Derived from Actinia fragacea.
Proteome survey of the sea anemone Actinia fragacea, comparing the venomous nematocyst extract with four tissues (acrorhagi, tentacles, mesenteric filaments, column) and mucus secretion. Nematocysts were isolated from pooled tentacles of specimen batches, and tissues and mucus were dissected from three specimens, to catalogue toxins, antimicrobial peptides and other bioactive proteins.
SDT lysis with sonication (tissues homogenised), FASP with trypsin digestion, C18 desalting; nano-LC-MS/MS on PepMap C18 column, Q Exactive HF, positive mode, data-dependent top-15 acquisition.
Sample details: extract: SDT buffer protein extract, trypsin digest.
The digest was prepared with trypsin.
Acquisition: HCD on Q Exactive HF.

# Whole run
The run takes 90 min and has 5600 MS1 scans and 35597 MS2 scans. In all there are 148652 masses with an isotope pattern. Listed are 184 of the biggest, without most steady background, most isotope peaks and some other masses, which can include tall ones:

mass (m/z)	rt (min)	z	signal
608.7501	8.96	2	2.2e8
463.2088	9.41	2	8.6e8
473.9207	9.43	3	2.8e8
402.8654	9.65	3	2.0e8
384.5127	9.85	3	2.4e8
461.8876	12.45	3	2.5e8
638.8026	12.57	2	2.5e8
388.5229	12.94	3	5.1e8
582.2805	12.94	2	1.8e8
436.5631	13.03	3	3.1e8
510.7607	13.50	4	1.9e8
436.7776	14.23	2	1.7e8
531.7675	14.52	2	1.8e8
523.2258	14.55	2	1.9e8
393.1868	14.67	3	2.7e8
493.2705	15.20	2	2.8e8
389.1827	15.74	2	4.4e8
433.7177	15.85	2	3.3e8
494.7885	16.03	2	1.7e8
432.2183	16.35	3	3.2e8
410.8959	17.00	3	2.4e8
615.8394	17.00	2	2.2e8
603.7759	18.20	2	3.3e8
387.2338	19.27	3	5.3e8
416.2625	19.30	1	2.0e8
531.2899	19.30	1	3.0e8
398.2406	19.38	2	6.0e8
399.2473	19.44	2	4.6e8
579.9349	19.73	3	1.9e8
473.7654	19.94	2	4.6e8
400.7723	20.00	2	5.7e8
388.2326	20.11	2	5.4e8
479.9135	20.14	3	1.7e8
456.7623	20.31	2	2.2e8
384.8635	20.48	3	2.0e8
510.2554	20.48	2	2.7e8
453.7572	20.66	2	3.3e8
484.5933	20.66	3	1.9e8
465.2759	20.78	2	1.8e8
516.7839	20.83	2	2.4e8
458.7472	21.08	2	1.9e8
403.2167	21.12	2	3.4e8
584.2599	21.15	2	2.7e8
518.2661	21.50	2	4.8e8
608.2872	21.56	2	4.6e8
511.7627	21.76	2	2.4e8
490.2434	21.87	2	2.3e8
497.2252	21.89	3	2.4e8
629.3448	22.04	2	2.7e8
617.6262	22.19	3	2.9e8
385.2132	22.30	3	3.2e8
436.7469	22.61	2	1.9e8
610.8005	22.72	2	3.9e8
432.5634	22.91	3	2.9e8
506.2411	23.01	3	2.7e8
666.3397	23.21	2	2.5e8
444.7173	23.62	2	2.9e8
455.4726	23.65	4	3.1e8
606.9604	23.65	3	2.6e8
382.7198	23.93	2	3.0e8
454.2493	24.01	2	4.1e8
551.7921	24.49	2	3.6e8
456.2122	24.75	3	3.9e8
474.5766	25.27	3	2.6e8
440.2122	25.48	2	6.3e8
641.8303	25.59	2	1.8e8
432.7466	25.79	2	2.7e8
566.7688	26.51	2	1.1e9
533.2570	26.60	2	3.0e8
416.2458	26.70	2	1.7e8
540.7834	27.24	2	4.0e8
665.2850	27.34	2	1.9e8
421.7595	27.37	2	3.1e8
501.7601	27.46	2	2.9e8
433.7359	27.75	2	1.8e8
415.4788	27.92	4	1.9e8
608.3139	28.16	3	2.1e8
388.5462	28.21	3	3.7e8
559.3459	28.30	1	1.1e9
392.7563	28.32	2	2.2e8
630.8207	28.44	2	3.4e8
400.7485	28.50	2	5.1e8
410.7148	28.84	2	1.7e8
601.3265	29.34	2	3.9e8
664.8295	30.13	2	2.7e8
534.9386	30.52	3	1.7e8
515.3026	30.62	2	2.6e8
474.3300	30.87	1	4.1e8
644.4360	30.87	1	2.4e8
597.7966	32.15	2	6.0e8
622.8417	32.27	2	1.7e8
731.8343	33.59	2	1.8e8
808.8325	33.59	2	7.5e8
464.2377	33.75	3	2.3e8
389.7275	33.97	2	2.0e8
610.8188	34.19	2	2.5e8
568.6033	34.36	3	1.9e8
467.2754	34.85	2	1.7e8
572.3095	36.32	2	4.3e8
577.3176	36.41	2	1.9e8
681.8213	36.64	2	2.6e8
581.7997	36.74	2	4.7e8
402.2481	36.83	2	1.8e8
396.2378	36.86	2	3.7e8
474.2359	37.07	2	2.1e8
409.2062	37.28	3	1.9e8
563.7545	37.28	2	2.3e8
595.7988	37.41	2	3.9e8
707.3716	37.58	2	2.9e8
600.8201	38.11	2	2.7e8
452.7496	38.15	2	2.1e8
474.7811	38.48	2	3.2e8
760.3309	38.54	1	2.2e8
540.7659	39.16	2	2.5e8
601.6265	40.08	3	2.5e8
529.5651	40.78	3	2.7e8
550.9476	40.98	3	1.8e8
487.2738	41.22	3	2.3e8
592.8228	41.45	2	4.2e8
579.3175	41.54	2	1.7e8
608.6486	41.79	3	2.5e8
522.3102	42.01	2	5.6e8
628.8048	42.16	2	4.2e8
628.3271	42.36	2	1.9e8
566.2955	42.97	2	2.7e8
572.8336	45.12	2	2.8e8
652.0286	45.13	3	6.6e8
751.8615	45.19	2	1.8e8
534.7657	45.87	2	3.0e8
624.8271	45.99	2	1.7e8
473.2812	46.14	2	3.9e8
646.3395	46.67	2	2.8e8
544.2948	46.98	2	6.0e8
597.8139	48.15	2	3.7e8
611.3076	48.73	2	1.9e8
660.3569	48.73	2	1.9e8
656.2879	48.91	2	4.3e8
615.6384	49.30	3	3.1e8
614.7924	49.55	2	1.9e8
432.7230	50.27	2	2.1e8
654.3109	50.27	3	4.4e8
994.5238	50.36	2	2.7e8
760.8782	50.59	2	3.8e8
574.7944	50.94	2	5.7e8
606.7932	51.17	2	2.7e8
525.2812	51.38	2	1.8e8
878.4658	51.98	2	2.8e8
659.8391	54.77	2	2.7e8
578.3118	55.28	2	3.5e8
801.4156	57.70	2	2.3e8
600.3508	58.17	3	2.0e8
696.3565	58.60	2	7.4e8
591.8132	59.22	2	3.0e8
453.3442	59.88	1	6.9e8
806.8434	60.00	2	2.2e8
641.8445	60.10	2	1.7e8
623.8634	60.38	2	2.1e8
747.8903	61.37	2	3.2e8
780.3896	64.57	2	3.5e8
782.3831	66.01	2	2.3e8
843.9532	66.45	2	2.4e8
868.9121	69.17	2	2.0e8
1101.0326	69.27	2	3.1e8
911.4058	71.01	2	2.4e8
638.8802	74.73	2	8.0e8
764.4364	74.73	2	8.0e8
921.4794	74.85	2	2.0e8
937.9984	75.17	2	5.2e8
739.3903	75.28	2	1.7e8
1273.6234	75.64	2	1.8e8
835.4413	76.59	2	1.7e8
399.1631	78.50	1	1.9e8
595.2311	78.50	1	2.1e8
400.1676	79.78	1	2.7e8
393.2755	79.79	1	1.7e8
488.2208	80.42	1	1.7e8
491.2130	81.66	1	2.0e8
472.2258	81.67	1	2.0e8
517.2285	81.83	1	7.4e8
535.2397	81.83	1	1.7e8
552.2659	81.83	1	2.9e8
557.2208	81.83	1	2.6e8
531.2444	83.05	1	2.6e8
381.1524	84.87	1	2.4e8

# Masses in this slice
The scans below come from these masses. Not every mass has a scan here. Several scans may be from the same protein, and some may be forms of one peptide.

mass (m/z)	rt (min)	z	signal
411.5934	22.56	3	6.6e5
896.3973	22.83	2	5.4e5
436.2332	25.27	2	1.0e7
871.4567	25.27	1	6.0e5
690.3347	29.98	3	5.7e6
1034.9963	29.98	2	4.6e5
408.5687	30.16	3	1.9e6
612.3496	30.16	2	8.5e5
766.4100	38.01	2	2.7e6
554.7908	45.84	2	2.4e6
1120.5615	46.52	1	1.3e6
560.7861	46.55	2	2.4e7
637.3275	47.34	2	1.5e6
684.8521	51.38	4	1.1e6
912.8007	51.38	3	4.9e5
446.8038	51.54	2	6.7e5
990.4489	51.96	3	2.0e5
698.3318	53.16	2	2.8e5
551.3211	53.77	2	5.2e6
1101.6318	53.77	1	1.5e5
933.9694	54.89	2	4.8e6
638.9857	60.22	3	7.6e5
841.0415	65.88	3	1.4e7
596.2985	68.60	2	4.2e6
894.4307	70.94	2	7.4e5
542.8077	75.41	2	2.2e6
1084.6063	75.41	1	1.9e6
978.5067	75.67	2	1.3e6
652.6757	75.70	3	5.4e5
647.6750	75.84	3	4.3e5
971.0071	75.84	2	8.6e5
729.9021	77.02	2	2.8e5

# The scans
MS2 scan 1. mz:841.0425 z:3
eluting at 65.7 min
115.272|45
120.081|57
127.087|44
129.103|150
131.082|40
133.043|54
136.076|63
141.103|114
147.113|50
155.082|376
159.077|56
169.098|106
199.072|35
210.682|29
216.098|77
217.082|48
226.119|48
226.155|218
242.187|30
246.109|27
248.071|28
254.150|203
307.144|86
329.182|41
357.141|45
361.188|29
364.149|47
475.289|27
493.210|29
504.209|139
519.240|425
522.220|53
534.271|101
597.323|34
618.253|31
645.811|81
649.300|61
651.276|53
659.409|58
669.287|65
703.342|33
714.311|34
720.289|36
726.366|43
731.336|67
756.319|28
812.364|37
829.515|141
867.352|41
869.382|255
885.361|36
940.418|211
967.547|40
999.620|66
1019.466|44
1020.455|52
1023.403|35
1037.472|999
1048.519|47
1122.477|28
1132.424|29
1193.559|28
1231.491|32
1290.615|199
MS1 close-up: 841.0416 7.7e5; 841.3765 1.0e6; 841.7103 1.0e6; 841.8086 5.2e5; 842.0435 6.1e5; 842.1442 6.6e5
Proposed sequence: no reliable match

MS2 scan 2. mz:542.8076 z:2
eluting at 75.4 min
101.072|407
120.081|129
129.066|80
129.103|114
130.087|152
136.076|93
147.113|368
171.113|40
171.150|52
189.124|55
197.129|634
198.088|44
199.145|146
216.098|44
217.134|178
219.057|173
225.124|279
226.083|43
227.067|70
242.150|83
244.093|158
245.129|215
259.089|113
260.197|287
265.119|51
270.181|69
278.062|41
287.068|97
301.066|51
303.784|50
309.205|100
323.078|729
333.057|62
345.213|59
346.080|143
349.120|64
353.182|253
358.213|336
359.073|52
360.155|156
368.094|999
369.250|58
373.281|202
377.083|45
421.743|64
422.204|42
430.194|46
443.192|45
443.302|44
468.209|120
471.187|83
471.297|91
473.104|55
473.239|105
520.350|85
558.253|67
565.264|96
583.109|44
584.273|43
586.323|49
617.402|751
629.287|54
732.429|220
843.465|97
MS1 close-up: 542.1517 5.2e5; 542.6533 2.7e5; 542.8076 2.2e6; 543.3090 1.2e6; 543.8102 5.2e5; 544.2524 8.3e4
Proposed sequence: (-17.03)-QLQDPFLLK
Certainty: 0.99
Fragment assignments:
101.07  imm(Q)
120.08  imm(F)
129.10  y1-H2O+
130.09  y1-NH3+
147.11  y1+
197.13  a2+
225.12  b2+
260.20  y2+
309.21  y5++
353.18  b3+
358.21  int(PFL)
360.16  int(DPF)
373.28  y3+
421.74  y7-H2O++
468.21  b4+
471.30  int(PFLL)
473.24  int(DPFL)
520.35  y4+
565.26  b5+
617.40  y5+
732.43  y6+
843.47  y7-NH3+

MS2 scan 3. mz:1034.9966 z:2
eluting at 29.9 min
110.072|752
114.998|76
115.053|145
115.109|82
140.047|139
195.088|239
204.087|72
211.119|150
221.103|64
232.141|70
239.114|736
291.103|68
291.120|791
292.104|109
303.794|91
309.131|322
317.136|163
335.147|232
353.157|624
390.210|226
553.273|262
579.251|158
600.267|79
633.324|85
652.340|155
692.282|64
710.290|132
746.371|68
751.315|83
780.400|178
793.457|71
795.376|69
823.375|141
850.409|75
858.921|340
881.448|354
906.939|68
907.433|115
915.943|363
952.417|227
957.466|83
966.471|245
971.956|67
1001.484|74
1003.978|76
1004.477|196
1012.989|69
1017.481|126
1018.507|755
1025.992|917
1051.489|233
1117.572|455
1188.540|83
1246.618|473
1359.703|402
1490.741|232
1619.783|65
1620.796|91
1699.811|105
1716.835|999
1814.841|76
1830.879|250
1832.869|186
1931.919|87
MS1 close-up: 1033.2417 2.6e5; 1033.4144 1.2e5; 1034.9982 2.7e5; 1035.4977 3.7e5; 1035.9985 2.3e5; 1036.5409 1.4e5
Proposed sequence: HTNPEMLEVHTQVYGTGR
Certainty: 0.99
Fragment assignments:
110.07  imm(H)
211.12  a2+
221.10  b2-H2O+
232.14  y2+
239.11  b2+
335.15  b3-H2O+
353.16  b3+
390.21  y4+
553.27  y5+
579.25  b5+
600.27  int(PEMLE)
652.34  y6+
692.28  b6-H2O+
710.29  b6+
780.40  y7+
795.38  a7+
823.38  b7+
850.41  y15-NH3++
858.92  y15++
881.45  y8+
906.94  y16-H2O++
907.43  y16-NH3++
915.94  y16++
952.42  b8+
957.47  y17-H2O++
966.47  y17++
1001.48  y9-NH3+
1018.51  y9+
1025.99  parent-H2O++
1051.49  b9+
1117.57  y10+
1188.54  b10+
1246.62  y11+
1359.70  y12+
1490.74  y13+
1619.78  y14+
1620.80  y14+ isotope
1699.81  y15-NH3+
1716.84  y15+
1830.88  y16+
1931.92  y17+

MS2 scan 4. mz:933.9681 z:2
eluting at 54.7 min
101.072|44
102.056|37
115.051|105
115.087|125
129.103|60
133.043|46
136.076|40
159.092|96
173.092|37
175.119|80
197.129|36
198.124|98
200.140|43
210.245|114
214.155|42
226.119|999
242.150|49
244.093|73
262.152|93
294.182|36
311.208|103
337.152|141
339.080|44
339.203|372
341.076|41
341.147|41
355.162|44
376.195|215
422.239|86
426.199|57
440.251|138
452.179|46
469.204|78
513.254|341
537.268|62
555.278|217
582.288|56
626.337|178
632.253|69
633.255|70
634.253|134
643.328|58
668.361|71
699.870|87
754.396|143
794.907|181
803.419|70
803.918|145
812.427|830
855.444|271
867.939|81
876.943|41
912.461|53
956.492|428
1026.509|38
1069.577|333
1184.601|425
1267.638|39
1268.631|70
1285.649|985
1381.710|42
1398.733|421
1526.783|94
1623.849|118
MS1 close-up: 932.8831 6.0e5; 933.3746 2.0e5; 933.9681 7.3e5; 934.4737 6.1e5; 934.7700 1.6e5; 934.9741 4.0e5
Proposed sequence: no confident match

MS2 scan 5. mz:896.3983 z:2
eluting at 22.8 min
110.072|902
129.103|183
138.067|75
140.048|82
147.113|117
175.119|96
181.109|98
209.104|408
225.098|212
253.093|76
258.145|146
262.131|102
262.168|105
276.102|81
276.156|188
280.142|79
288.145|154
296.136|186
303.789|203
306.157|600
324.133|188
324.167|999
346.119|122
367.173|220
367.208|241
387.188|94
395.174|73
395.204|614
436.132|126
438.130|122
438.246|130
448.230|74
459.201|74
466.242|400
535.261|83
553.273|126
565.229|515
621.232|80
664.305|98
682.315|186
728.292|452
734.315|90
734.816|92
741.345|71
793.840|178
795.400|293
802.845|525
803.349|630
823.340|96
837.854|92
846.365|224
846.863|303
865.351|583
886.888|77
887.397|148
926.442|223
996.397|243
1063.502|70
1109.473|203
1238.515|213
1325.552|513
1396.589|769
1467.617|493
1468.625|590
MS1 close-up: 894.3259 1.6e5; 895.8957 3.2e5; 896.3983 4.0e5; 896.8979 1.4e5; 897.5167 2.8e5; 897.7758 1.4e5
Proposed sequence: VSHAASELMHYC(+57.02)EEK selected as M+1
Certainty: 0.99
Fragment assignments:
110.07  imm(H)
129.10  y1-H2O+
147.11  y1+
181.11  int(HA-CO)
209.10  int(HA)
225.10  int(SH)
258.15  y2-H2O+
276.16  y2+
280.14  int(HAA)
296.14  int(SHA)
306.16  b3-H2O+
324.17  b3+
367.17  int(SHAA)
367.21  a4+
387.19  y3-H2O+
395.20  b4+
438.25  a5+
448.23  b5-H2O+
466.24  b5+
535.26  b6-H2O+
553.27  b6+
565.23  y4+
664.31  b7-H2O+
682.32  b7+
728.29  y5+
734.32  y12++
734.82  y12++ isotope
793.84  y13-H2O++
795.40  b8+
802.85  y13++
803.35  y13++ isotope
837.85  y14-NH3++
846.37  y14++
846.86  y14++ isotope
865.35  y6+
886.89  parent-H2O++
887.40  parent-H2O++ isotope
926.44  b9+
996.40  y7+
1063.50  b10+
1109.47  y8+
1238.52  y9+
1325.55  y10+
1396.59  y11+
1467.62  y12+
1468.63  y12+ isotope

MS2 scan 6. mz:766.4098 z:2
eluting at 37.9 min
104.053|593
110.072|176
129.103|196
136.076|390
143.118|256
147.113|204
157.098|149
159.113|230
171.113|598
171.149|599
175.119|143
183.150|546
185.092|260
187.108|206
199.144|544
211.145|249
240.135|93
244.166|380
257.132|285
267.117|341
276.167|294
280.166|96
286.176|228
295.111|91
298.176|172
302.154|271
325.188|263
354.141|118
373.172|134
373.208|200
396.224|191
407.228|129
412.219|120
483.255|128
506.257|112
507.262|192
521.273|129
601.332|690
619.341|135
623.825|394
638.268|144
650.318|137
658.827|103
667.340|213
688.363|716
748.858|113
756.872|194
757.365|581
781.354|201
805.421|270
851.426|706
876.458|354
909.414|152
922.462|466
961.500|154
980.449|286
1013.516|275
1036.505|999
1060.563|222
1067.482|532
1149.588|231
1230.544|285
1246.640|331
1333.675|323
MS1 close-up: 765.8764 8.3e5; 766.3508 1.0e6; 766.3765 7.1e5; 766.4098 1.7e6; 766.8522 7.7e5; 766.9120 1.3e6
Proposed sequence: SAVDVVEADTELKR
Certainty: 0.90
Fragment assignments:
175.12  y1+
240.14  b3-H2O+
373.17  b4+
961.50  y8+
1060.56  y9+
Looks chimeric with: QANGFHAWLTETR, 2+, precursor 765.88. Ions: y2+ 276.17, y4+ 506.26, y5+ 619.34, y6+ 805.42, y7+ 876.46, y8+ 1013.52

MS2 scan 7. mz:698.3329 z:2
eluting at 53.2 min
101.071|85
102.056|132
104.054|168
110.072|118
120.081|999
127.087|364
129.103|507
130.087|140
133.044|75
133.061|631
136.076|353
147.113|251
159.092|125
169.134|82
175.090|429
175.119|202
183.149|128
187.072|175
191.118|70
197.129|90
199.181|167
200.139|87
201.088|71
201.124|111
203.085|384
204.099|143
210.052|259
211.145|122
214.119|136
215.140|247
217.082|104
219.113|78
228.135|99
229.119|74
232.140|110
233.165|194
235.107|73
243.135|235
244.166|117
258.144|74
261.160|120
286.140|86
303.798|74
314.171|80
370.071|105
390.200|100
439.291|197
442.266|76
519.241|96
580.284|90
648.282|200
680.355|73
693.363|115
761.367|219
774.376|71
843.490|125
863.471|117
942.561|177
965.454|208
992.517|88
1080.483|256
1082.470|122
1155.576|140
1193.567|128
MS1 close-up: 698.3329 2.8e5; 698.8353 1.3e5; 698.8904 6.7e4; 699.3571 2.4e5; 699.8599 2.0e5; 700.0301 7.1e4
Proposed sequence: AMLDGFIEENEK
Certainty: 0.90
Fragment assignments:
102.06  imm(E)
104.05  imm(M)
120.08  imm(F)
129.10  y1-H2O+
130.09  y1-NH3+
147.11  y1+
175.09  a2+
203.09  b2+
258.14  y2-H2O+
286.14  int(LDG)
390.20  y3+
519.24  y4+
648.28  y5+
761.37  y6+
965.45  y8+
1080.48  y9+
1193.57  y10+

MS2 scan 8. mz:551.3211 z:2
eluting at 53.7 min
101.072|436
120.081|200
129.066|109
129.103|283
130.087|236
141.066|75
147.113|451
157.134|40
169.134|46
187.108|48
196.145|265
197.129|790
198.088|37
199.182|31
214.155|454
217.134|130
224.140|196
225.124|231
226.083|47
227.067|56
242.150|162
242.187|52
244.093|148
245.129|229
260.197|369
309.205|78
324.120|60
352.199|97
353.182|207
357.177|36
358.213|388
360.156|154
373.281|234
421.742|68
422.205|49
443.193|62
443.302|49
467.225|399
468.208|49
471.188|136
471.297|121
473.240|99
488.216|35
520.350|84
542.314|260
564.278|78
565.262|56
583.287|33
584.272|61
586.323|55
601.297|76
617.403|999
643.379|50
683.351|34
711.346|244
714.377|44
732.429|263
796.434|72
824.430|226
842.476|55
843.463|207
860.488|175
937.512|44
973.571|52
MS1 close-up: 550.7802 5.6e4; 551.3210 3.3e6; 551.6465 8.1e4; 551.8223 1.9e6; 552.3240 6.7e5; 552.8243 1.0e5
Against scan 2, this peptide measures about 17.03 Da heavier. Shared peaks include that scan's y1+, y2+, y3+, y4+, y5+, y5++ and y6+. Shifted by that mass: that scan's b2+ to 242.15.
Proposed sequence: QLQDPFLLK
Certainty: 0.99
Fragment assignments:
101.07  a1+
120.08  imm(F)
129.10  y1-H2O+
130.09  y1-NH3+
147.11  y1+
214.16  a2+
217.13  int(PF-CO)
224.14  b2-H2O+
225.12  b2-NH3+
242.15  b2+
242.19  y2-H2O+
244.09  int(QD)
245.13  int(PF)
260.20  y2+
309.21  y5++
352.20  b3-H2O+
353.18  b3-NH3+
357.18  int(LQD)
358.21  int(PFL)
360.16  int(DPF)
373.28  y3+
421.74  y7-H2O++
467.23  b4-H2O+
468.21  b4-NH3+
471.30  int(PFLL)
473.24  int(DPFL)
488.22  int(QDPF)
520.35  y4+
542.31  parent-H2O++
564.28  b5-H2O+
565.26  b5-NH3+
617.40  y5+
711.35  b6-H2O+
732.43  y6+
824.43  b7-H2O+
842.48  y7-H2O+
843.46  y7-NH3+
860.49  y7+
937.51  b8-H2O+
973.57  y8+

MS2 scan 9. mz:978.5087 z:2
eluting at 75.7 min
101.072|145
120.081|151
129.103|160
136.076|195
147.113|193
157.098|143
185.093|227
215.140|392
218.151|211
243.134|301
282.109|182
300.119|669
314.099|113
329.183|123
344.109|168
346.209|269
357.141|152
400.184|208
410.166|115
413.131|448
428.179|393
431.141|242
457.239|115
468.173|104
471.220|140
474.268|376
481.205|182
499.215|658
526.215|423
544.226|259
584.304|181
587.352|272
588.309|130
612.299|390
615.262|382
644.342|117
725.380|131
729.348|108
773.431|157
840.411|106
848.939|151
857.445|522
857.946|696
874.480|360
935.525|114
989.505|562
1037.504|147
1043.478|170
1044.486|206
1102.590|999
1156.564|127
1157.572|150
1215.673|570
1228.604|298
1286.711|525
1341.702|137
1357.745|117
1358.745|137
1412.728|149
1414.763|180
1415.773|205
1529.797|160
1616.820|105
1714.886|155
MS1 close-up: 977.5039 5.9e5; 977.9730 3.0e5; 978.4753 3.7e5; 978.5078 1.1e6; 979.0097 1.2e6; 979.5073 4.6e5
Proposed sequence: LEPSDGAAILDTWLQQAK
Certainty: 0.99
Fragment assignments:
101.07  imm(Q)
129.10  y1-H2O+
147.11  y1+
157.10  int(PS-CO)
185.09  int(PS)
215.14  a2+
218.15  y2+
243.13  b2+
282.11  int(PSD-H2O)
300.12  int(PSD)
329.18  y3-NH3+
346.21  y3+
357.14  int(PSDG)
428.18  int(PSDGA)
457.24  y4-NH3+
474.27  y4+
499.22  int(PSDGAA)
587.35  y5+
773.43  y6+
848.94  y16-NH3++
857.45  y16++
857.95  y16++ isotope
874.48  y7+
989.51  y8+
1102.59  y9+
1215.67  y10+
1286.71  y11+
1357.75  y12+
1358.75  y12+ isotope
1414.76  y13+
1415.77  y13+ isotope
1529.80  y14+
1616.82  y15+

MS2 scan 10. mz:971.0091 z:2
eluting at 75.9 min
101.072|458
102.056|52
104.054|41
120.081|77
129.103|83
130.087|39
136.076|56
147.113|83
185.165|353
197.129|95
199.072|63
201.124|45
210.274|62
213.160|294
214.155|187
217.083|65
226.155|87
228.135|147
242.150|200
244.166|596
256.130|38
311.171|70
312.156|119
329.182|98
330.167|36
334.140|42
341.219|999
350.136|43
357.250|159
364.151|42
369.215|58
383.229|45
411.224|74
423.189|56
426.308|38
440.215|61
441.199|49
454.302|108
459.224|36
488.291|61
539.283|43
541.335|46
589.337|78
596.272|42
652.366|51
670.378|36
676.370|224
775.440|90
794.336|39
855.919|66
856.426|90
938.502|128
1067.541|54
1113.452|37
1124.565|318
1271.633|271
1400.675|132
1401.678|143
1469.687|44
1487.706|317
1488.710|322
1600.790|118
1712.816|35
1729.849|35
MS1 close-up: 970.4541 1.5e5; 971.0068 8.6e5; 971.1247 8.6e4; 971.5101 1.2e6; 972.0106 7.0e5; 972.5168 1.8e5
Proposed sequence: LVQLSEFGEYVSTMLPK
Certainty: 0.99
Fragment assignments:
101.07  imm(Q)
102.06  imm(E)
104.05  imm(M)
120.08  imm(F)
129.10  y1-H2O+
130.09  y1-NH3+
136.08  imm(Y)
147.11  y1+
185.17  a2+
199.07  int(SE-H2O)
201.12  int(LS)
213.16  b2+
214.16  int(QL-CO)
217.08  int(SE)
226.16  y2-H2O+
228.14  int(VQ)
242.15  int(QL)
244.17  y2+
311.17  int(QLS-H2O)
312.16  int(LSE-H2O)
329.18  int(QLS)
330.17  int(LSE)
334.14  int(EFG)
341.22  b3+
350.14  int(GEY)
357.25  y3+
364.15  int(SEF)
426.31  a4+
454.30  b4+
488.29  y4+
541.34  b5+
589.34  y5+
652.37  b6-H2O+
670.38  b6+
676.37  y6+
775.44  y7+
855.92  y15-H2O++
856.43  y15-H2O++ isotope
938.50  y8+
1067.54  y9+
1124.57  y10+
1271.63  y11+
1400.68  y12+
1401.68  y12+ isotope
1469.69  y13-H2O+
1487.71  y13+
1488.71  y13+ isotope
1600.79  y14+

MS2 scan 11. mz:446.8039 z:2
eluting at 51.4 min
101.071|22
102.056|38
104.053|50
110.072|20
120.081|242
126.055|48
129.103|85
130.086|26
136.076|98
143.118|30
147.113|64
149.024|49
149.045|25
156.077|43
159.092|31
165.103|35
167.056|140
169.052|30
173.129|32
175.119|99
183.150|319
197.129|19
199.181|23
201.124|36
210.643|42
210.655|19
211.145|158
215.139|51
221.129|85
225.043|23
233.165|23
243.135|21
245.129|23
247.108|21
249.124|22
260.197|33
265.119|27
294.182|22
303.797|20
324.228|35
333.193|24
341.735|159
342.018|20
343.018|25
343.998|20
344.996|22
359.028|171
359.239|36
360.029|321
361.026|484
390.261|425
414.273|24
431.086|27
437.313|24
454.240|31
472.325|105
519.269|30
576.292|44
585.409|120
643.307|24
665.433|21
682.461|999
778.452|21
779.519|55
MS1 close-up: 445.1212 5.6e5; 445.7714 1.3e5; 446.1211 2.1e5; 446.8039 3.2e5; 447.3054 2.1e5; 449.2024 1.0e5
Proposed sequence: LPPLLLAR
Certainty: 0.99
Fragment assignments:
175.12  y1+
183.15  a2+
211.15  b2+
324.23  int(PLL)
341.74  y6++
359.24  y3+
390.26  y7++
437.31  int(PLLL)
472.33  y4+
585.41  y5+
665.43  y6-NH3+
682.46  y6+
779.52  y7+

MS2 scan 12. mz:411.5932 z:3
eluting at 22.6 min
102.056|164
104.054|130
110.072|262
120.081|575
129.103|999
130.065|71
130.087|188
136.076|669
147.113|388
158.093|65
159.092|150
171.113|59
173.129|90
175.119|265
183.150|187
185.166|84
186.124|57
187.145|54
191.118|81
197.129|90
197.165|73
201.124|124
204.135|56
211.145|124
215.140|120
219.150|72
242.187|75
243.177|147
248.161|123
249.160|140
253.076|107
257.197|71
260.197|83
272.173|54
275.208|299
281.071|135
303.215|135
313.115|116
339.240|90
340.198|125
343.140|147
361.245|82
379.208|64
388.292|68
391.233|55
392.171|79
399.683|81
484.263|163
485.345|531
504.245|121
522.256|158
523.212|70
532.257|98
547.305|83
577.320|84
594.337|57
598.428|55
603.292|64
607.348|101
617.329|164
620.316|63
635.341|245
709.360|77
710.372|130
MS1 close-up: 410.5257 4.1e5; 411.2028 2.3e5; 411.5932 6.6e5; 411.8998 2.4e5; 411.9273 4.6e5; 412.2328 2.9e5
Proposed sequence: KYETILPIKK
Certainty: 0.99
Fragment assignments:
102.06  imm(E)
129.10  y1-H2O+
130.09  y1-NH3+
136.08  imm(Y)
147.11  y1+
243.18  y4++
257.20  y2-H2O+
275.21  y2+
339.24  int(PIK)
388.29  y3+
485.35  y4+
504.25  b4-H2O+
522.26  b4+
598.43  y5+
607.35  a5+
617.33  b5-H2O+
635.34  b5+

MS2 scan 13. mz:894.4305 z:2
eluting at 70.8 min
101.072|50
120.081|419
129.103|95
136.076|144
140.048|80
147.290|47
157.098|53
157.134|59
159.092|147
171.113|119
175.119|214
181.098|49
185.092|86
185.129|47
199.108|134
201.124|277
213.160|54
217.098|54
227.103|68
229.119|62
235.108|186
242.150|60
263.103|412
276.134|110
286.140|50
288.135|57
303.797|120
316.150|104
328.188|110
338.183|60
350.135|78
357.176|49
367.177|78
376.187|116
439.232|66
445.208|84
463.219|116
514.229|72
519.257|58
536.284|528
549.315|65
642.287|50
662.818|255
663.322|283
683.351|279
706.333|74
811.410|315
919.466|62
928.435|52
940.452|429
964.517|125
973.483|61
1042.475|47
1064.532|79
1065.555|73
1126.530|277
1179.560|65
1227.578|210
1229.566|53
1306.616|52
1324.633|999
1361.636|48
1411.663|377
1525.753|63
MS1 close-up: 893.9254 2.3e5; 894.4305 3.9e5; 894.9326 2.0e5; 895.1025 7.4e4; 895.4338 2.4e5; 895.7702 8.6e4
Proposed sequence: FDISPTWEQFPTYR selected as M+1
Certainty: 0.99
Fragment assignments:
101.07  imm(Q)
120.08  imm(F)
136.08  imm(Y)
157.10  int(SP-CO)
159.09  imm(W)
171.11  int(PT-CO)
175.12  y1+
181.10  int(PT-H2O)
185.09  int(SP)
199.11  int(PT)
201.12  int(IS)
229.12  int(DI)
235.11  a2+
263.10  b2+
276.13  int(QF)
286.14  int(SPT)
288.14  int(TW)
316.15  int(DIS)
338.18  y2+
376.19  b3+
439.23  y3+
445.21  b4-H2O+
463.22  b4+
514.23  int(PTWE)
519.26  y4-NH3+
536.28  y4+
642.29  int(PTWEQ)
662.82  y10++
663.32  y10++ isotope
683.35  y5+
706.33  y11++
811.41  y6+
940.45  y7+
1126.53  y8+
1227.58  y9+
1306.62  y10-H2O+
1324.63  y10+
1411.66  y11+

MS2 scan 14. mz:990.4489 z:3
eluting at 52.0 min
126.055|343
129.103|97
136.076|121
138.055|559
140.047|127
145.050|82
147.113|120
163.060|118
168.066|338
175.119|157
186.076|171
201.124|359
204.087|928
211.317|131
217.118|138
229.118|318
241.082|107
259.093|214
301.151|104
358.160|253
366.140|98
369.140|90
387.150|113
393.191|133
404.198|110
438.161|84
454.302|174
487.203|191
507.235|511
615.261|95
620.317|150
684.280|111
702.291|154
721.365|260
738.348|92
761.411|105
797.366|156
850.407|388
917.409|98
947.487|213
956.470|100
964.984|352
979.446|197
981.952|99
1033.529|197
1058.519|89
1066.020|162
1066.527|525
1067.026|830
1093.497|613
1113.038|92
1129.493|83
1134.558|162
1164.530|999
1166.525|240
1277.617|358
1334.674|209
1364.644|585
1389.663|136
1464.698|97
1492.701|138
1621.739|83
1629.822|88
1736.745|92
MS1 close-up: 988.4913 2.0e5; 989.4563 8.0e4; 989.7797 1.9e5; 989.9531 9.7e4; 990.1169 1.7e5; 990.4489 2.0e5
Proposed sequence: no reliable match
A peptide near this m/z would explain some peaks: DLEEQSLANEETINSMR, 2+, precursor 989.95. Ions: y1+ 175.12, b2+ 229.12, b3+ 358.16, y3+ 393.19, b4+ 487.20, y4+ 507.24, b5+ 615.26, y5+ 620.32, b6+ 702.29, y6+ 721.37, y7+ 850.41, y8+ 979.45, y9+ 1093.50, b10+ 1129.49, y10+ 1164.53, y11+ 1277.62, y12+ 1364.64, y13+ 1492.70, y14+ 1621.74

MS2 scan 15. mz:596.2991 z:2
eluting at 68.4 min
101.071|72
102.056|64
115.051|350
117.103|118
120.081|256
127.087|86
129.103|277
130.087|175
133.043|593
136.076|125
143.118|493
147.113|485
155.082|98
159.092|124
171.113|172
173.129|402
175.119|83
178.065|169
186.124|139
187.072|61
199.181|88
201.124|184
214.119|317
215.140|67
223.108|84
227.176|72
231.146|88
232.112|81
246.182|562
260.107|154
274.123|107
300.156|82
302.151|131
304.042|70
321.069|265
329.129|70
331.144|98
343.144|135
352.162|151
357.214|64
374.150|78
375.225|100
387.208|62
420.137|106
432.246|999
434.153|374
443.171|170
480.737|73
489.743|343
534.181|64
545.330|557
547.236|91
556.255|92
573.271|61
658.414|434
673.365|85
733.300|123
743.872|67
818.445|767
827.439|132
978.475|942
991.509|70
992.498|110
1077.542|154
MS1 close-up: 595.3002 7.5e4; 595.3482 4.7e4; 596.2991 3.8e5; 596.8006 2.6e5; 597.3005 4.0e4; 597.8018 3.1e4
Proposed sequence: none found

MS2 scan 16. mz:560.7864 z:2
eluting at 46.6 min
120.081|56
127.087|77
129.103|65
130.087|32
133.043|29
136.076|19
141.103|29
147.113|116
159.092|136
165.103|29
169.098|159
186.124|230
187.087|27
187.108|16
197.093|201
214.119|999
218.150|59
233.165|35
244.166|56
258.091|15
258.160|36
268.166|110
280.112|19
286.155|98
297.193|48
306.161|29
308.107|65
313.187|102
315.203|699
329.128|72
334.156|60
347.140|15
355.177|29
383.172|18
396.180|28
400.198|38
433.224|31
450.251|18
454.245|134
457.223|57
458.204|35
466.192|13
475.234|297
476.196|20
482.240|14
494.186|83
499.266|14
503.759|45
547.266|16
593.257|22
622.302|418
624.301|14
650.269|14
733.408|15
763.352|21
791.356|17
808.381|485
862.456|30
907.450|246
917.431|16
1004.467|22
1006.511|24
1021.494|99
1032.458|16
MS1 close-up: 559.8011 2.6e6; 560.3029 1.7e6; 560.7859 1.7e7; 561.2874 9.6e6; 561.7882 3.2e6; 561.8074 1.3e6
Proposed sequence: VNVWFC(+57.02)PAK
Certainty: 0.99
Fragment assignments:
120.08  imm(F)
129.10  y1-H2O+
130.09  y1-NH3+
133.04  imm(C(cam))
141.10  int(PA-CO)
147.11  y1+
159.09  imm(W)
169.10  int(PA)
186.12  a2+
197.09  b2-NH3+
214.12  b2+
218.15  y2+
258.09  int(C(+57.02)P)
258.16  int(VW-CO)
280.11  int(FC(+57.02)-CO)
286.16  int(VW)
297.19  y3-H2O+
306.16  int(WF-CO)
308.11  int(FC(+57.02))
313.19  b3+
315.20  y3+
329.13  int(C(+57.02)PA)
334.16  int(WF)
396.18  y6-NH3++
400.20  int(NVW)
433.22  int(VWF)
457.22  y4-H2O+
458.20  y4-NH3+
475.23  y4+
476.20  int(FC(+57.02)PA)
482.24  b4-NH3+
494.19  int(WFC(+57.02))
499.27  b4+
547.27  int(NVWF)
593.26  int(VWFC(+57.02))
622.30  y5+
791.36  y6-NH3+
808.38  y6+
907.45  y7+
1004.47  y8-NH3+
1021.49  y8+

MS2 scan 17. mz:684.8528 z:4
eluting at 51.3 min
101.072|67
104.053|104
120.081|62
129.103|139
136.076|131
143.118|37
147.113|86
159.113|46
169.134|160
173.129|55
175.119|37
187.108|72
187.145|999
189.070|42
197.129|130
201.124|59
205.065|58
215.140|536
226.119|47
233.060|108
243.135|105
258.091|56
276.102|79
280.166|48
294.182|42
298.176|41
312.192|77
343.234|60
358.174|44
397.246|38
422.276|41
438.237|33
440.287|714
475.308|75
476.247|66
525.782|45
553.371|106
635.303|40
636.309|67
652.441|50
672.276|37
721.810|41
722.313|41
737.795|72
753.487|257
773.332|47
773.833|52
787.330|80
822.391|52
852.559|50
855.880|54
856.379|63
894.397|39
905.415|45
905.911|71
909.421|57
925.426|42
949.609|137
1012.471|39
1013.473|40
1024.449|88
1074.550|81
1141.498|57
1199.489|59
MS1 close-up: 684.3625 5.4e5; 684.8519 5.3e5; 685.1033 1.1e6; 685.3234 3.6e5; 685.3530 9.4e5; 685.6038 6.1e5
Proposed sequence: TLMGSVSDYC(+57.02)VHHSNVPVTVIPPVK
Certainty: 0.90
Fragment assignments:
104.05  imm(M)
129.10  y1-H2O+
136.08  imm(Y)
147.11  y1+
159.11  int(SV-CO)
173.13  int(VT-CO)
187.11  int(SV)
187.15  a2+
189.07  int(MG)
197.13  b2-H2O+
201.12  int(VT)
215.14  b2+
258.09  int(MGS-H2O)
276.10  int(MGS)
280.17  int(PVT-H2O)
294.18  int(PPV)
298.18  int(PVT)
343.23  y3+
397.25  int(VPVT)
422.28  y4-H2O+
440.29  y4+
475.31  y9++
553.37  y5+
652.44  y6+
753.49  y7+
852.56  y8+
894.40  b16++
949.61  y9+
1074.55  y19++

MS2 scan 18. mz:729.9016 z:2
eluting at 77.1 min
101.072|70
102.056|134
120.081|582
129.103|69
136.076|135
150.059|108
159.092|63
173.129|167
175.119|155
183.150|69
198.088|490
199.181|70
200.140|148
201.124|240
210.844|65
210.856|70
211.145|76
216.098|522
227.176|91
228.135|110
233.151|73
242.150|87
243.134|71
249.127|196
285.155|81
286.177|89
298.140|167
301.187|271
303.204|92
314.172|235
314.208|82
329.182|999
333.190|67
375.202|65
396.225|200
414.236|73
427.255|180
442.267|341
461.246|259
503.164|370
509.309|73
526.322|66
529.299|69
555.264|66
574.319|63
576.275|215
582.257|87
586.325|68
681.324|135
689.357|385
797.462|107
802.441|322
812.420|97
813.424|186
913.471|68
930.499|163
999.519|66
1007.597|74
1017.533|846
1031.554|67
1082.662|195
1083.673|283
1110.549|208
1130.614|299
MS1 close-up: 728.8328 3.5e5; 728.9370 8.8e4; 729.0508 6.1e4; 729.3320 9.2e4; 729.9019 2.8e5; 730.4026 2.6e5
Proposed sequence: (+43.01)-TALLSQILDQSAR
Certainty: 0.90
Fragment assignments:
101.07  imm(Q)
173.13  int(LS-CO)
175.12  y1+
198.09  b2-H2O+
199.18  int(LL-CO)
201.12  int(LS)
216.10  b2+
227.18  int(LL)
242.15  int(QI)
301.19  a3+
314.21  int(LLS)
329.18  b3+
333.19  y3+
442.27  b4+
461.25  y4+
529.30  b5+
576.28  y5+
689.36  y6+
802.44  y7+
913.47  y8-NH3+
930.50  y8+
999.52  y9-H2O+
1017.53  y9+
1130.61  y10+

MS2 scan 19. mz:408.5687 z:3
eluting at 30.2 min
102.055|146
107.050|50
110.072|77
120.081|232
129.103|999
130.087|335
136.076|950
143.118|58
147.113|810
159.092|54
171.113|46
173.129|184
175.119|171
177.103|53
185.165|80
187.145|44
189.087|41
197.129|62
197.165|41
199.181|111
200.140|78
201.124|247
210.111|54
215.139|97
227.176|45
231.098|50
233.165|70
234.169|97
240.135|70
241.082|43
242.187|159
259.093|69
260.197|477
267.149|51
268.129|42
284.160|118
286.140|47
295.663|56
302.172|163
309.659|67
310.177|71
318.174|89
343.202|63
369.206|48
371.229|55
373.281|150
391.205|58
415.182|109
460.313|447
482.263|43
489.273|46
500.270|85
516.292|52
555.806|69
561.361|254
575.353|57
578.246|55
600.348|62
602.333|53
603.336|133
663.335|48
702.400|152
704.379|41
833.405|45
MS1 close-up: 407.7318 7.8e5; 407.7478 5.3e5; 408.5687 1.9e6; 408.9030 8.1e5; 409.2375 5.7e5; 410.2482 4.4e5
Proposed sequence: LKEEYTSLIK
Certainty: 0.99
Fragment assignments:
102.06  imm(E)
129.10  y1-H2O+
130.09  y1-NH3+
136.08  imm(Y)
147.11  y1+
173.13  int(SL-CO)
187.15  y3++
189.09  int(TS)
199.18  int(LI-CO)
201.12  int(SL)
227.18  int(LI)
231.10  int(EE-CO)
241.08  int(EE-H2O)
242.19  b2+
259.09  int(EE)
260.20  y2+
284.16  int(TSL-H2O)
302.17  int(TSL)
371.23  b3+
373.28  y3+
460.31  y4+
482.26  b4-H2O+
500.27  b4+
555.81  y9++
561.36  y5+
663.34  b5+
833.41  b7-H2O+

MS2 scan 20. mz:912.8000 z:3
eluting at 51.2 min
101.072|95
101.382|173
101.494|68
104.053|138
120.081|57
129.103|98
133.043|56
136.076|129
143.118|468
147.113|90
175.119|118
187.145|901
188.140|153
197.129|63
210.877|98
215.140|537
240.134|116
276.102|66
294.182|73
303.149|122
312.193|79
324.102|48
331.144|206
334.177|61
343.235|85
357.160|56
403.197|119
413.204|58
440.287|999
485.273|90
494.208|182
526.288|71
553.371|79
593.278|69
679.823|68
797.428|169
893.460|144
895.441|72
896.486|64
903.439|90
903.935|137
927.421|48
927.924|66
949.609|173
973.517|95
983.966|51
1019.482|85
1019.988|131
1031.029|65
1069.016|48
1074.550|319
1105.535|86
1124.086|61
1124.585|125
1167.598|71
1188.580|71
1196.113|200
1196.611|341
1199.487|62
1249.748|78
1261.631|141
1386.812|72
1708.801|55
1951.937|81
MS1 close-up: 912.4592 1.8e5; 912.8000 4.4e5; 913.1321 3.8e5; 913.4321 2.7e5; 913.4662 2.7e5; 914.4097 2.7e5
The same neutral mass as scan 17, at another charge and at about the same time. Recurring here: that scan's b2+, y1+, y3+, y4+, y5+, y9+ and y19++.
Proposed sequence: TLMGSVSDYC(+57.02)VHHSNVPVTVIPPVK
Certainty: 0.99
Fragment assignments:
104.05  imm(M)
129.10  y1-H2O+
133.04  imm(C(cam))
136.08  imm(Y)
147.11  y1+
187.15  a2+
197.13  b2-H2O+
215.14  b2+
276.10  int(MGS)
294.18  int(PPV)
324.10  int(YC(+57.02))
343.24  y3+
403.20  b4+
440.29  y4+
553.37  y5+
949.61  y9+
973.52  y17++
1031.03  y18++
1074.55  y19++
1124.09  y20++
1124.59  y20++ isotope
1167.60  y21++
1188.58  b22-H2O++
1196.11  y22++
1196.61  y22++ isotope
1249.75  y12+
1261.63  y23++
1386.81  y13+

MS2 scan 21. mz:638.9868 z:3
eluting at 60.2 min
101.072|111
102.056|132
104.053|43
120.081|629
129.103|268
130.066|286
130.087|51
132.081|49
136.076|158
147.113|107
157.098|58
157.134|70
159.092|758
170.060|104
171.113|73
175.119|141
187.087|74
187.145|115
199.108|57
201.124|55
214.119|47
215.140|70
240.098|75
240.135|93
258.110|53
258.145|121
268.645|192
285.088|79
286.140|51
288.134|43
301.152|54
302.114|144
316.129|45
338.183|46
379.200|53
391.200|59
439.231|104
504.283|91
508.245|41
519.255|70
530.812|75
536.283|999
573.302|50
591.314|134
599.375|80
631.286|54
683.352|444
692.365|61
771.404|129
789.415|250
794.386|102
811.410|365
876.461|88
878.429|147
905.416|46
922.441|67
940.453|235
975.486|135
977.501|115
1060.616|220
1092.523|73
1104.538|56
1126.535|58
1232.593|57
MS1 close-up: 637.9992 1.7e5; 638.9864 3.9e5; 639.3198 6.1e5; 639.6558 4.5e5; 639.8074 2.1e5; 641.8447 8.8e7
Proposed sequence: KFDISPTWEQFPTYR
Certainty: 0.99
Fragment assignments:
101.07  imm(Q)
102.06  imm(E)
120.08  imm(F)
136.08  imm(Y)
159.09  imm(W)
171.11  int(PT-CO)
175.12  y1+
199.11  int(PT)
201.12  int(IS)
240.10  int(EQ-H2O)
258.11  int(EQ)
268.65  y4++
286.14  int(SPT)
288.13  int(TW)
316.13  int(WE)
338.18  y2+
391.20  b3+
439.23  y3+
504.28  b4+
519.26  y4-NH3+
536.28  y4+
573.30  b5-H2O+
591.31  b5+
683.35  y5+
771.40  b7-H2O+
789.42  b7+
794.39  y6-NH3+
811.41  y6+
922.44  y7-H2O+
940.45  y7+
975.49  b8+
1104.54  b9+
1126.54  y8+
1232.59  b10+

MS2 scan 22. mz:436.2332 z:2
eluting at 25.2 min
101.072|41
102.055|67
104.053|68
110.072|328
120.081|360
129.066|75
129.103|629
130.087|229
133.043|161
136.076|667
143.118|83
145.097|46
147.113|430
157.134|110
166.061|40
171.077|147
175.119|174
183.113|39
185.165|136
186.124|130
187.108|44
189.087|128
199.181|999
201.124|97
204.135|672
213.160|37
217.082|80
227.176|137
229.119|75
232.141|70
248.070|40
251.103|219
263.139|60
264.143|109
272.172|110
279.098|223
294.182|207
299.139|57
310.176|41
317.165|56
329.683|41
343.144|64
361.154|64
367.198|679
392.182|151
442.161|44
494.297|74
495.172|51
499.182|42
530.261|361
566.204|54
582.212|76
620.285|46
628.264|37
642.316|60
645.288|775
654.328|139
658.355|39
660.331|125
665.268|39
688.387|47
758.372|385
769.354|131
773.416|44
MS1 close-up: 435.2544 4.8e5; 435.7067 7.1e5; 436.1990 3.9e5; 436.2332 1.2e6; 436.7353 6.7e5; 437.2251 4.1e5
Proposed sequence: IIDYYGK
Certainty: 0.99
Fragment assignments:
129.10  y1-H2O+
130.09  y1-NH3+
136.08  imm(Y)
147.11  y1+
186.12  y2-H2O+
187.11  y2-NH3+
199.18  a2+
201.12  int(ID-CO)
204.14  y2+
227.18  b2+
229.12  int(ID)
251.10  int(DY-CO)
279.10  int(DY)
367.20  y3+
392.18  int(IDY)
442.16  int(DYY)
499.18  int(DYYG)
530.26  y4+
628.26  y5-NH3+
645.29  y5+
758.37  y6+

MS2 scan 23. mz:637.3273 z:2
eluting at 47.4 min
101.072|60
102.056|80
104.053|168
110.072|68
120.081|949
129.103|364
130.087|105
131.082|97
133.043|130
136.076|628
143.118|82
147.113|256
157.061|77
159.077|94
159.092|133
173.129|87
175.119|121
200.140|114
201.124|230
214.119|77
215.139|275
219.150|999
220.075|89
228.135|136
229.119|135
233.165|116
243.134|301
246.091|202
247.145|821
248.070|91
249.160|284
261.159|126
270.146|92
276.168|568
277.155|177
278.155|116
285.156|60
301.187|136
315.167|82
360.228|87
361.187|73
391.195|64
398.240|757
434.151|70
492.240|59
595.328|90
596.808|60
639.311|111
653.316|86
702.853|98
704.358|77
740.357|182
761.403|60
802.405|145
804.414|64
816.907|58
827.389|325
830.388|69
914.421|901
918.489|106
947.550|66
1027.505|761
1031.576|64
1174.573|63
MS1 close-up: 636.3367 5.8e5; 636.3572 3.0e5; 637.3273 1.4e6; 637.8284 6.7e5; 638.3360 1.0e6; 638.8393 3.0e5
Proposed sequence: VFLSSTFTDTR
Certainty: 0.99
Fragment assignments:
120.08  imm(F)
173.13  int(LS-CO)
175.12  y1+
201.12  int(LS)
219.15  a2+
233.17  int(FL-CO)
247.15  b2+
261.16  int(FL)
276.17  y2+
360.23  b3+
391.20  y3+
492.24  y4+
639.31  y5+
740.36  y6+
827.39  y7+
914.42  y8+
1027.51  y9+
1174.57  y10+

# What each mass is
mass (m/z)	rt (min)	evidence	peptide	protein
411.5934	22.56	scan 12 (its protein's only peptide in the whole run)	KYETILPIKK	Uncharacterized protein LOC116298460 isoform X2 (A0A6P8IBF8) (rests on one peptide)
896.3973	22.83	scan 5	VSHAASELMHYC(+57.02)EEK selected as M+1	Guanine nucleotide-binding protein subunit gamma (A0A6P8JEE8)
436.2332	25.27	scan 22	IIDYYGK	Universal stress protein A-like protein (A0A6P8ITR2)
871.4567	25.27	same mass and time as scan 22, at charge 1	IIDYYGK	Universal stress protein A-like protein (A0A6P8ITR2)
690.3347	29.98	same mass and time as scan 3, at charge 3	HTNPEMLEVHTQVYGTGR	Uncharacterized protein LOC116290232 (A0A6P8H9G2)
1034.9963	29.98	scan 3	HTNPEMLEVHTQVYGTGR	Uncharacterized protein LOC116290232 (A0A6P8H9G2)
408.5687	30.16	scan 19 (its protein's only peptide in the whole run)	LKEEYTSLIK	Ubiquitin-fold modifier-conjugating enzyme 1 (A0A6P8GYW0) (rests on one peptide)
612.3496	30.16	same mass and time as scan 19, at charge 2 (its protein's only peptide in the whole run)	LKEEYTSLIK	Ubiquitin-fold modifier-conjugating enzyme 1 (A0A6P8GYW0) (rests on one peptide)
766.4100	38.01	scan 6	SAVDVVEADTELKR	NACHT domain- and WD repeat-containing protein 1-like isoform X1 (A0A6P8H377)
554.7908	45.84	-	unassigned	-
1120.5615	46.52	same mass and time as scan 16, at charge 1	VNVWFC(+57.02)PAK	Uncharacterized protein LOC116290232 (A0A6P8H9G2)
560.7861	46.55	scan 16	VNVWFC(+57.02)PAK	Uncharacterized protein LOC116290232 (A0A6P8H9G2)
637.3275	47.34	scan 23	VFLSSTFTDTR	NACHT domain- and WD repeat-containing protein 1-like isoform X1 (A0A6P8H377)
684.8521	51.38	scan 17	TLMGSVSDYC(+57.02)VHHSNVPVTVIPPVK	Universal stress protein A-like protein (A0A6P8ITR2)
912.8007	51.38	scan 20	TLMGSVSDYC(+57.02)VHHSNVPVTVIPPVK	Universal stress protein A-like protein (A0A6P8ITR2)
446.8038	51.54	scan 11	LPPLLLAR	NACHT domain- and WD repeat-containing protein 1-like isoform X1 (A0A6P8H377)
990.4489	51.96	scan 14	unassigned	-
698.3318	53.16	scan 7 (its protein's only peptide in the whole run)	AMLDGFIEENEK	Coiled-coil domain-containing protein 186-like (A0A6P8HTB5) (rests on one peptide)
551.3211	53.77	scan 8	QLQDPFLLK	Guanine nucleotide-binding protein subunit gamma (A0A6P8JEE8)
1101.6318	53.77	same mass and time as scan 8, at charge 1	QLQDPFLLK	Guanine nucleotide-binding protein subunit gamma (A0A6P8JEE8)
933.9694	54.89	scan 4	unassigned	-
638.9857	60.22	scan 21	KFDISPTWEQFPTYR	NADH dehydrogenase [ubiquinone] iron-sulfur protein 3, mitochondrial (A0A6P8IGI9)
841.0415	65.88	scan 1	unassigned	-
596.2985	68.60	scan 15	unassigned	-
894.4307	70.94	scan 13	FDISPTWEQFPTYR selected as M+1	NADH dehydrogenase [ubiquinone] iron-sulfur protein 3, mitochondrial (A0A6P8IGI9)
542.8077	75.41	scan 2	(-17.03)-QLQDPFLLK	Guanine nucleotide-binding protein subunit gamma (A0A6P8JEE8)
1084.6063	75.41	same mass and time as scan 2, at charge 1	(-17.03)-QLQDPFLLK	Guanine nucleotide-binding protein subunit gamma (A0A6P8JEE8)
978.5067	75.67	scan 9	LEPSDGAAILDTWLQQAK	NACHT domain- and WD repeat-containing protein 1-like isoform X1 (A0A6P8H377)
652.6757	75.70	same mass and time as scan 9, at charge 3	LEPSDGAAILDTWLQQAK	NACHT domain- and WD repeat-containing protein 1-like isoform X1 (A0A6P8H377)
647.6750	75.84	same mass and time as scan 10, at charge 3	LVQLSEFGEYVSTMLPK	NADH dehydrogenase [ubiquinone] iron-sulfur protein 3, mitochondrial (A0A6P8IGI9)
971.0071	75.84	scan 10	LVQLSEFGEYVSTMLPK	NADH dehydrogenase [ubiquinone] iron-sulfur protein 3, mitochondrial (A0A6P8IGI9)
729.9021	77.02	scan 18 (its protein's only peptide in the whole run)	(+43.01)-TALLSQILDQSAR	Programmed cell death protein 5 (A0A6P8IWM2) (rests on one peptide)

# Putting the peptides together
- Scans 2, 5 and 8: 2 peptides of Guanine nucleotide-binding protein subunit gamma (LOC116308490, A0A6P8JEE8, Actinia tenebrosa). These scans cover residues 32-55 of its 73 residues.
- Scans 3 and 16: 2 peptides of Uncharacterized protein LOC116290232 (LOC116290232, A0A6P8H9G2, Actinia tenebrosa). These scans cover residues 142-150 and 159-176 of its 236 residues.
- Scans 6, 9, 11 and 23: 4 peptides of NACHT domain- and WD repeat-containing protein 1-like isoform X1 (LOC116288205, A0A6P8H377, Actinia tenebrosa). These scans cover residues 66-76, 231-244, 562-579 and 692-699 of its 1545 residues.
- Scans 10, 13 and 21: 3 peptides of NADH dehydrogenase [ubiquinone] iron-sulfur protein 3, mitochondrial (LOC116300973, A0A6P8IGI9, Actinia tenebrosa). These scans cover residues 56-72 and 233-247 of its 264 residues.
- Scans 17, 20 and 22: 2 peptides of Universal stress protein A-like protein (LOC116304095, A0A6P8ITR2, Actinia tenebrosa). These scans cover residues 76-82 and 129-153 of its 155 residues.